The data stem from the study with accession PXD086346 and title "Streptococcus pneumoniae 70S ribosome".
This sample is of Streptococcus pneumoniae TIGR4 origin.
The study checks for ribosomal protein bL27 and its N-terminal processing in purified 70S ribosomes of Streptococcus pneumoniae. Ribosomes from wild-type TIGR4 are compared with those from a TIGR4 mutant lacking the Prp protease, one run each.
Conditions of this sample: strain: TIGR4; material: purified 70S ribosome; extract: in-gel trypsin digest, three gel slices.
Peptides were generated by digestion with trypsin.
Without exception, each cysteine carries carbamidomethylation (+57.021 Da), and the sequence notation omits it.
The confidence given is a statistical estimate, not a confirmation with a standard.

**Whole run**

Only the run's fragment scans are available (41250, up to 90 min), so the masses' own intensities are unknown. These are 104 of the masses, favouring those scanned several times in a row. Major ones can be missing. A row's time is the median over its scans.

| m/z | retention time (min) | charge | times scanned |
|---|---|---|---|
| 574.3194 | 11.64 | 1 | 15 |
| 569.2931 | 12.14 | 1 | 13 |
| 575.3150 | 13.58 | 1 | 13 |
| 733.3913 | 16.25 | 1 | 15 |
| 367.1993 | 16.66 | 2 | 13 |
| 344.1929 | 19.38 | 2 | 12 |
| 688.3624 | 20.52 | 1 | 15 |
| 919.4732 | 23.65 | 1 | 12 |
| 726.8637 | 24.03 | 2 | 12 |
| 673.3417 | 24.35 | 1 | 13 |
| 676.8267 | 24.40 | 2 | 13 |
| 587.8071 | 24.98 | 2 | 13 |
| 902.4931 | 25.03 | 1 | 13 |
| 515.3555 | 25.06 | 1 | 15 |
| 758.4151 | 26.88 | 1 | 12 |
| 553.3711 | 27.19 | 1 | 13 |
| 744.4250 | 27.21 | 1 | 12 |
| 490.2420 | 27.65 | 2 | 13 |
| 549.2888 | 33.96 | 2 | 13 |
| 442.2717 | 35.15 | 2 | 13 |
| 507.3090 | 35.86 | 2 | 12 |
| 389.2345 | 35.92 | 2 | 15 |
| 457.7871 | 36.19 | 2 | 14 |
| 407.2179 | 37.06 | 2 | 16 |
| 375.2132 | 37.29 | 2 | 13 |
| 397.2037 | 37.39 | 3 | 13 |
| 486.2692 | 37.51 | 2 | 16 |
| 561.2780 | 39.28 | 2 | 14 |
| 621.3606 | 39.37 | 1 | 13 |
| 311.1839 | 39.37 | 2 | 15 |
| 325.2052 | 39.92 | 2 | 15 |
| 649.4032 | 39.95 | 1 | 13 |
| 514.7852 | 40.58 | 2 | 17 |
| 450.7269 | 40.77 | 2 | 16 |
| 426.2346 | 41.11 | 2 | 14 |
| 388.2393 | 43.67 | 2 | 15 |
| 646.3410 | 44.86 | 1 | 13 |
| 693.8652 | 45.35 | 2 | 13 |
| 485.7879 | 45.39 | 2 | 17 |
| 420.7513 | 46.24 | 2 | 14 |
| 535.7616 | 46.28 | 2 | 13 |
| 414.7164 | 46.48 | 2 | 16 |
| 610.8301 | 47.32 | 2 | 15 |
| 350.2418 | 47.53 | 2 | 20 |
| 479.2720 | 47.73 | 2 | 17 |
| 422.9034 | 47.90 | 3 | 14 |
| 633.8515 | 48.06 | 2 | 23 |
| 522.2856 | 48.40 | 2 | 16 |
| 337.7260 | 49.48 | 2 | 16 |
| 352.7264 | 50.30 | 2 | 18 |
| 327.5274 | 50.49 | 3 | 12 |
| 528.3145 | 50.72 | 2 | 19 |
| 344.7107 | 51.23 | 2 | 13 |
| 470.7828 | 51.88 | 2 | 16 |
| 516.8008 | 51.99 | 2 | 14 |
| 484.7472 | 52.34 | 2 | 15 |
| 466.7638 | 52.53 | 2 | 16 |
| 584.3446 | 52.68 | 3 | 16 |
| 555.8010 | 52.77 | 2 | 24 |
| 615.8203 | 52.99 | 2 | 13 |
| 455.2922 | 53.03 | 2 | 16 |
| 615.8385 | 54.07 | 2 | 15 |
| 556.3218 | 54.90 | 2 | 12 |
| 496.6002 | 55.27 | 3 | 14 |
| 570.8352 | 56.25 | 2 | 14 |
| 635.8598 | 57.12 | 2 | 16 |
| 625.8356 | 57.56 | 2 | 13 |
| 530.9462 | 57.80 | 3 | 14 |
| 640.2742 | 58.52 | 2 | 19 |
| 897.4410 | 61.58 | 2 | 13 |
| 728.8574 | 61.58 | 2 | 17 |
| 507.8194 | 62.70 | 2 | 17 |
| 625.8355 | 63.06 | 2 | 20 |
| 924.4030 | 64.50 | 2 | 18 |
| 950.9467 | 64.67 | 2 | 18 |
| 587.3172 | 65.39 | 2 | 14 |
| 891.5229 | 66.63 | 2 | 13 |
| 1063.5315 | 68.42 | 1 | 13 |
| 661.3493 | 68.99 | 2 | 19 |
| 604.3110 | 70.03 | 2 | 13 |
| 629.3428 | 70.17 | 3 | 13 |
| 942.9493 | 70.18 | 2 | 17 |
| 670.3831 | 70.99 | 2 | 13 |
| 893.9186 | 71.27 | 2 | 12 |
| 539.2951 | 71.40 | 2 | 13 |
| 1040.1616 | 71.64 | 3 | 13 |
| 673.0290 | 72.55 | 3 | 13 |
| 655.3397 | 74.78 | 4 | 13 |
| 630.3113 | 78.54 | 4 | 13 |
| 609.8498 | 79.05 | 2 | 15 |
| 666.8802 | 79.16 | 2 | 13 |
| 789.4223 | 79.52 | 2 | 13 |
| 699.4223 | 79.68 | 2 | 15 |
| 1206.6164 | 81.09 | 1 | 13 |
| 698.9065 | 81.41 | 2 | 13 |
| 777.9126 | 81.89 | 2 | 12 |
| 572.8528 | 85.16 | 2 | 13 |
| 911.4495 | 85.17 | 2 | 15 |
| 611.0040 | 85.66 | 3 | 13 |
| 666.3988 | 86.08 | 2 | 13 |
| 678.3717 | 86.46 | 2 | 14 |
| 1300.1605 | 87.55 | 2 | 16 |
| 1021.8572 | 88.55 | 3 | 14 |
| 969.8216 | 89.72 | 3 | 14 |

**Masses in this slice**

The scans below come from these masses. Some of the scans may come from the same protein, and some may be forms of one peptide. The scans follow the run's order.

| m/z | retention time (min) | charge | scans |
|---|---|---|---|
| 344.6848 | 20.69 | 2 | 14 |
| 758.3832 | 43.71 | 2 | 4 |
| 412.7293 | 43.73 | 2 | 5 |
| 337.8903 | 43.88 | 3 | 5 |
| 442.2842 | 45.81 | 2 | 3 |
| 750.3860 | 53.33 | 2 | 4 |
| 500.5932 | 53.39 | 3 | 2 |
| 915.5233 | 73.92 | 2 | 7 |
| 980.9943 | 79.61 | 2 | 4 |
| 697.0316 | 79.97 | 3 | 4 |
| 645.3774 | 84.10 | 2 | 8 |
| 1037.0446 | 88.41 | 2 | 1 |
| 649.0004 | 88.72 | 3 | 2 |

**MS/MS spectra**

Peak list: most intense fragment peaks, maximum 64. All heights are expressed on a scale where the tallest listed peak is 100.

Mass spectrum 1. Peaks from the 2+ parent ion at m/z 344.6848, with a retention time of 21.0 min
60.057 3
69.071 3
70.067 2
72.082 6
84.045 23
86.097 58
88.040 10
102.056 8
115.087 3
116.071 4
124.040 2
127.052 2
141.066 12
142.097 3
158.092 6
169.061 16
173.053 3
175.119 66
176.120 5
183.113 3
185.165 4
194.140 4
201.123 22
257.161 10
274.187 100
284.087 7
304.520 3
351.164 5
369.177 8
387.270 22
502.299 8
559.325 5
Ranking: unassigned

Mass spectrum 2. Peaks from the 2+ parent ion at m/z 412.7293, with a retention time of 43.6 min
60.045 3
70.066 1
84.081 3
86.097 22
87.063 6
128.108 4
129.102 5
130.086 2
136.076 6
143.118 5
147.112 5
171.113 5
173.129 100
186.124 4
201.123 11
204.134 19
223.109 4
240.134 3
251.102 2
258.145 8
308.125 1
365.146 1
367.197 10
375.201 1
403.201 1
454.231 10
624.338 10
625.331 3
Ranking:
1. SLGISYGK (prob. 0.99)
Identified fragments:
| m/z | ion |
|---|---|
| 147.11 | y1 |
| 204.13 | y2 |
| 367.20 | y3 |
| 454.23 | y4 |
| 624.34 | y6 |
| 201.12 | b2 |
| 258.15 | b3 |
| 129.10 | y1-18 |
| 130.09 | y1-17 |
| 186.12 | y2-18 |
| 240.13 | b3-18 |
| 60.05 | a1 |
| 173.13 | a2 |
| 143.12 | int LG-28 |
| 171.11 | int LG |
| 223.11 | int SY-28 |
| 251.10 | int SY |
| 308.13 | int SYG |
| 84.08 | imm(K-17) |
| 86.10 | imm(L/I) |
| 136.08 | imm(Y) |

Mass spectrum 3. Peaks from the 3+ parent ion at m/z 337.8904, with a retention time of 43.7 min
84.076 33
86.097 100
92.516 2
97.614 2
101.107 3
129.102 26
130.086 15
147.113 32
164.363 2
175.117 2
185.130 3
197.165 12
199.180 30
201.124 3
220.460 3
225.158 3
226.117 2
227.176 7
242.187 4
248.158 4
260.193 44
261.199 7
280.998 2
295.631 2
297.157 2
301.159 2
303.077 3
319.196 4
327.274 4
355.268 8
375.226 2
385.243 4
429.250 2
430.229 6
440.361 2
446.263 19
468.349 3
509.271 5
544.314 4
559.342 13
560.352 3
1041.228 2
Ranking:
1. KIILPQATK (prob. 0.99)
Identified fragments:
| m/z | ion |
|---|---|
| 147.11 | y1 |
| 248.16 | y2 |
| 319.20 | y3 |
| 544.31 | y5 |
| 242.19 | b2 |
| 355.27 | b3 |
| 468.35 | b4 |
| 129.10 | y1-18 |
| 130.09 | y1-17 |
| 429.25 | y4-18 |
| 430.23 | y4-17 |
| 225.16 | b2-17 |
| 101.11 | a1 |
| 327.27 | a3 |
| 440.36 | a4 |
| 199.18 | int II-28 |
| 226.12 | int PQ |
| 227.18 | int II |
| 86.10 | imm(L/I) |

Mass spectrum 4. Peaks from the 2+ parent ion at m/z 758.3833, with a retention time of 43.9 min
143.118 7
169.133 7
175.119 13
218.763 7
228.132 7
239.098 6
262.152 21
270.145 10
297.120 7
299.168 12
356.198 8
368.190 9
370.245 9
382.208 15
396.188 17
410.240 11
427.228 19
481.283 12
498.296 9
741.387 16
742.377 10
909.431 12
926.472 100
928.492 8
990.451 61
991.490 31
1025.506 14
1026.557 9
Ranking:
1. GGIQAVPVGQM[+15.9949]EASR (prob. 0.90)
Identified fragments:
| m/z | ion |
|---|---|
| 175.12 | y1 |
| 262.15 | y2 |
| 990.45 | y9 |
| 228.13 | b3 |
| 356.20 | b4 |
| 427.23 | b5 |
| 926.47 | y9-64 |
| 382.21 | int PVGQ |

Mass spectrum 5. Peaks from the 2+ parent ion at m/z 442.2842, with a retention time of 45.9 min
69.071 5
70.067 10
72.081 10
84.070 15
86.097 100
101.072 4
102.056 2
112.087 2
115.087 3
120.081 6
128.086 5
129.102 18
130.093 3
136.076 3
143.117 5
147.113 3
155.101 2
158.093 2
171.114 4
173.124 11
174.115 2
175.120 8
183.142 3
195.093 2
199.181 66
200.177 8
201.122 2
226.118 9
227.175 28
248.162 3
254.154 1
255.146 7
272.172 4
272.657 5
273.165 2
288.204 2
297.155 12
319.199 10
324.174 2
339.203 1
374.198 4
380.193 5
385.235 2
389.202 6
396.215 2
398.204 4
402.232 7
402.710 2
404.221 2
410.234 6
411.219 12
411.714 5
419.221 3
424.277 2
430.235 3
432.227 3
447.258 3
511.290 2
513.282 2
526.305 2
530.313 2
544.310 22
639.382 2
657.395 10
Against scan 3, this peptide measures about 128.10 Da lighter. Shared peaks include that scan's y1, y2, y3 and y5. Moved by the same mass: that scan's b3 to 227.18 (b2 here).
Ranking:
1. IILPQATK (prob. 0.99)
Identified fragments:
| m/z | ion |
|---|---|
| 147.11 | y1 |
| 248.16 | y2 |
| 319.20 | y3 |
| 447.26 | y4 |
| 544.31 | y5 |
| 272.66 | y5^2+ |
| 657.40 | y6 |
| 227.18 | b2 |
| 129.10 | y1-18 |
| 430.24 | y4-17 |
| 526.31 | y5-18 |
| 639.38 | y6-18 |
| 199.18 | a2 |
| 226.12 | int PQ |
| 297.16 | int PQA |
| 339.20 | int LPQ |
| 398.20 | int PQAT |
| 70.07 | imm(P) |
| 86.10 | imm(L/I) |
| 101.07 | imm(Q) |

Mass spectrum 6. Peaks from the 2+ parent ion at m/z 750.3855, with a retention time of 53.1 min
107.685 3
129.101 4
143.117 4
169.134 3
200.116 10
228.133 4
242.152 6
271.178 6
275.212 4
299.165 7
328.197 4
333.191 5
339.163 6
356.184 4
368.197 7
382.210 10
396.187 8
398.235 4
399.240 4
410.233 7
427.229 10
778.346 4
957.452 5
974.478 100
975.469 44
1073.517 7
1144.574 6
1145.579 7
Relative to scan 4, the neutral mass is about 16.00 Da lighter. The peaks in common include that scan's b3 and b5. Moved by the same mass: scan 4's y9 to 974.48.
Ranking:
1. GGIQAVPVGQMEASR (prob. 0.90)
Identified fragments:
| m/z | ion |
|---|---|
| 333.19 | y3 |
| 778.35 | y7 |
| 974.48 | y9 |
| 1144.57 | y11 |
| 228.13 | b3 |
| 427.23 | b5 |
| 957.45 | y9-17 |
| 339.16 | b4-17 |
| 382.21 | int PVGQ |
| 1145.58 | y11 iso1 |

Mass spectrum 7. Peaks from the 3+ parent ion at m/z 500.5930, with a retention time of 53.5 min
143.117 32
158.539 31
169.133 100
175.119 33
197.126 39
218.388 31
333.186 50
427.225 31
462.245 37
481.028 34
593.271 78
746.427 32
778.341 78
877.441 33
Same neutral mass as scan 6, at another charge and at about the same time. The peaks in common include that scan's b5, y3 and y7.
Ranking:
1. GGIQAVPVGQMEASR (prob. 0.90)
Identified fragments:
| m/z | ion |
|---|---|
| 175.12 | y1 |
| 333.19 | y3 |
| 593.27 | y5 |
| 778.34 | y7 |
| 427.23 | b5 |
| 169.13 | int VP-28 |
| 197.13 | int VP |

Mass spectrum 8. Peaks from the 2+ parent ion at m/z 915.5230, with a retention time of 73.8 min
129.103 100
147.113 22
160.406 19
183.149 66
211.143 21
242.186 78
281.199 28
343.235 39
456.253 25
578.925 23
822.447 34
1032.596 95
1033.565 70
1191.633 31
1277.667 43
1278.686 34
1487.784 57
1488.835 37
Ranking:
1. LKTPISGTPIGETAFAVK (prob. 0.90)
Identified fragments:
| m/z | ion |
|---|---|
| 147.11 | y1 |
| 822.45 | y8 |
| 1277.67 | y13 |
| 1487.78 | y15 |
| 242.19 | b2 |
| 343.24 | b3 |
| 129.10 | y1-18 |
| 1278.69 | b13-17 |

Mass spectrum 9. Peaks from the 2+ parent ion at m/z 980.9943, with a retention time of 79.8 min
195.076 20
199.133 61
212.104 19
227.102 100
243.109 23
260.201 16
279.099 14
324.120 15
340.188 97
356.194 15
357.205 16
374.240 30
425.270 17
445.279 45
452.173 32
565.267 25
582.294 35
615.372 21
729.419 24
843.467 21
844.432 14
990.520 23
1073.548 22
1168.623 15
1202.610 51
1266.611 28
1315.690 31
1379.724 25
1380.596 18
Ranking:
1. GANPELIEM[+15.9949]FNNGLANLK (prob. 0.99)
Identified fragments:
| m/z | ion |
|---|---|
| 260.20 | y2 |
| 374.24 | y3 |
| 445.28 | y4 |
| 615.37 | y6 |
| 729.42 | y7 |
| 843.47 | y8 |
| 990.52 | y9 |
| 1266.61 | y11 |
| 1379.72 | y12 |
| 243.11 | b3 |
| 582.29 | b6 |
| 1202.61 | y11-64 |
| 452.17 | b5-17 |
| 565.27 | b6-17 |
| 340.19 | int PEL |
| 356.19 | int NGLA |

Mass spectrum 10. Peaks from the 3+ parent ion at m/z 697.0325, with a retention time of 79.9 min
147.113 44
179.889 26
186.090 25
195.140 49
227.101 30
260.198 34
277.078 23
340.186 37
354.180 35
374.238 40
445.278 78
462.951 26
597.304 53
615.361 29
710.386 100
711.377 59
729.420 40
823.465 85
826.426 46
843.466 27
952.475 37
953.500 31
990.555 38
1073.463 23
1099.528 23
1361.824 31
Compared with scan 9, the neutral mass is about 128.10 Da heavier. The peaks in common include scan 9's y2, y3, y4, y7 and y8. Shifted by that mass: that scan's b6 to 710.39 (b7 here).
Ranking:
1. KGANPELIEM[+15.9949]FNNGLANLK (prob. 0.99)
Identified fragments:
| m/z | ion |
|---|---|
| 147.11 | y1 |
| 260.20 | y2 |
| 374.24 | y3 |
| 445.28 | y4 |
| 729.42 | y7 |
| 843.47 | y8 |
| 990.56 | y9 |
| 952.48 | y17^2+ |
| 597.30 | b6 |
| 710.39 | b7 |
| 823.47 | b8 |
| 1099.53 | b10 |
| 826.43 | y8-17 |
| 354.18 | b4-17 |
| 227.10 | int PE |
| 340.19 | int PEL |

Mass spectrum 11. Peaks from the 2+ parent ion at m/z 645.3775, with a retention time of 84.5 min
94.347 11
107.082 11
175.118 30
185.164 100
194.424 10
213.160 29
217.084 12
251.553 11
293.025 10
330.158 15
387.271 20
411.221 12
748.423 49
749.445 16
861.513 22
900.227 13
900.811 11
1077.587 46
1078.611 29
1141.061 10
Ranking:
1. VISEIFVDVIR (prob. 0.99)
Identified fragments:
| m/z | ion |
|---|---|
| 175.12 | y1 |
| 387.27 | y3 |
| 748.42 | y6 |
| 861.51 | y7 |
| 1077.59 | y9 |
| 213.16 | b2 |
| 411.22 | b4-18 |
| 185.16 | a2 |

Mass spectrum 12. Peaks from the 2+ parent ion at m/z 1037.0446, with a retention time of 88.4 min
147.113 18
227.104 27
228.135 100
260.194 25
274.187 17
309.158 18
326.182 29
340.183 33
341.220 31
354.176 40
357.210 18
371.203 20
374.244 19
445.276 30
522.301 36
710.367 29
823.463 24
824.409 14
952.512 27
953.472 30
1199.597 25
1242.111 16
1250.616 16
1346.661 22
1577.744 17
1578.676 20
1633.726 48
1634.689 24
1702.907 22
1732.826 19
Compared with scan 10, the neutral mass is about 16.00 Da lighter. Shared peaks include scan 10's b8, y1, y2, y3 and y4.
Ranking:
1. KGANPELIEMFNNGLANLK (prob. 0.90)
Identified fragments:
| m/z | ion |
|---|---|
| 147.11 | y1 |
| 260.19 | y2 |
| 374.24 | y3 |
| 445.28 | y4 |
| 1250.62 | y11 |
| 1702.91 | y15 |
| 371.20 | b4 |
| 823.46 | b8 |
| 952.51 | b9 |
| 357.21 | y3-17 |
| 1346.66 | y12-17 |
| 354.18 | b4-17 |
Further peaks fit a co-eluting peptide: VQLVGDDFFVTNTDYLAR, 2+, precursor 1037.02. Ions: b2 228.14, b3 341.22, y4 522.30, y8 953.47, y10 1199.60, y15 1732.83

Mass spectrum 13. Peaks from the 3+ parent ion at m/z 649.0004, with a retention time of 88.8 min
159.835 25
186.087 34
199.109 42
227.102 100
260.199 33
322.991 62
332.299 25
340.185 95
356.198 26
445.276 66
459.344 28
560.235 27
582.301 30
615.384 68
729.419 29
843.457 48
Against scan 9, this peptide measures about 15.99 Da lighter. The peaks in common include scan 9's y2, y4, y6, y7 and y8.
Ranking:
1. GANPELIEMFNNGLANLK (prob. 0.90)
Identified fragments:
| m/z | ion |
|---|---|
| 260.20 | y2 |
| 445.28 | y4 |
| 615.38 | y6 |
| 729.42 | y7 |
| 843.46 | y8 |
| 340.19 | int PEL |

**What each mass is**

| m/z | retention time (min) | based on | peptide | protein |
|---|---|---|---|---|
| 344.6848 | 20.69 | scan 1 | no label | - |
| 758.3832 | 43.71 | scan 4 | GGIQAVPVGQM[+15.9949]EASR | Amino acid ABC transporter, amino acid-binding protein/permease protein (A0A0H2UQ91) |
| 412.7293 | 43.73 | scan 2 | SLGISYGK | Amino acid ABC transporter, amino acid-binding protein/permease protein (A0A0H2UQ91) |
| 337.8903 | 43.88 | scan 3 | KIILPQATK | Amino acid ABC transporter, amino acid-binding protein/permease protein (A0A0H2UQ91) |
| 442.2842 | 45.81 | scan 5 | IILPQATK | Amino acid ABC transporter, amino acid-binding protein/permease protein (A0A0H2UQ91) |
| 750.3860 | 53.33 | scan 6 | GGIQAVPVGQMEASR | Amino acid ABC transporter, amino acid-binding protein/permease protein (A0A0H2UQ91) |
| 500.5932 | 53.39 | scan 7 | GGIQAVPVGQMEASR | Amino acid ABC transporter, amino acid-binding protein/permease protein (A0A0H2UQ91) |
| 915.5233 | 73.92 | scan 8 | LKTPISGTPIGETAFAVK | Amino acid ABC transporter, amino acid-binding protein/permease protein (A0A0H2UQ91) |
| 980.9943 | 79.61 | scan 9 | GANPELIEM[+15.9949]FNNGLANLK | Amino acid ABC transporter, amino acid-binding protein/permease protein (A0A0H2UQ91) |
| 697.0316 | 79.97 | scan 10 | KGANPELIEM[+15.9949]FNNGLANLK | Amino acid ABC transporter, amino acid-binding protein/permease protein (A0A0H2UQ91) |
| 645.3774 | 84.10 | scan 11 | VISEIFVDVIR | Amino acid ABC transporter, amino acid-binding protein/permease protein (A0A0H2UQ91) |
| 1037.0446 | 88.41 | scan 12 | KGANPELIEMFNNGLANLK | Amino acid ABC transporter, amino acid-binding protein/permease protein (A0A0H2UQ91) |
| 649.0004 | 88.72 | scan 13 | GANPELIEMFNNGLANLK | Amino acid ABC transporter, amino acid-binding protein/permease protein (A0A0H2UQ91) |

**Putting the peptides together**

- Scans 2, 3, 4, 5, 6, 7, 8, 9, 10, 11, 12 and 13: 8 peptides of Amino acid ABC transporter, amino acid-binding protein/permease protein (SP_1241, A0A0H2UQ91). These scans cover residues 437-473, 552-562, 615-637 and 641-649 of its 721 residues.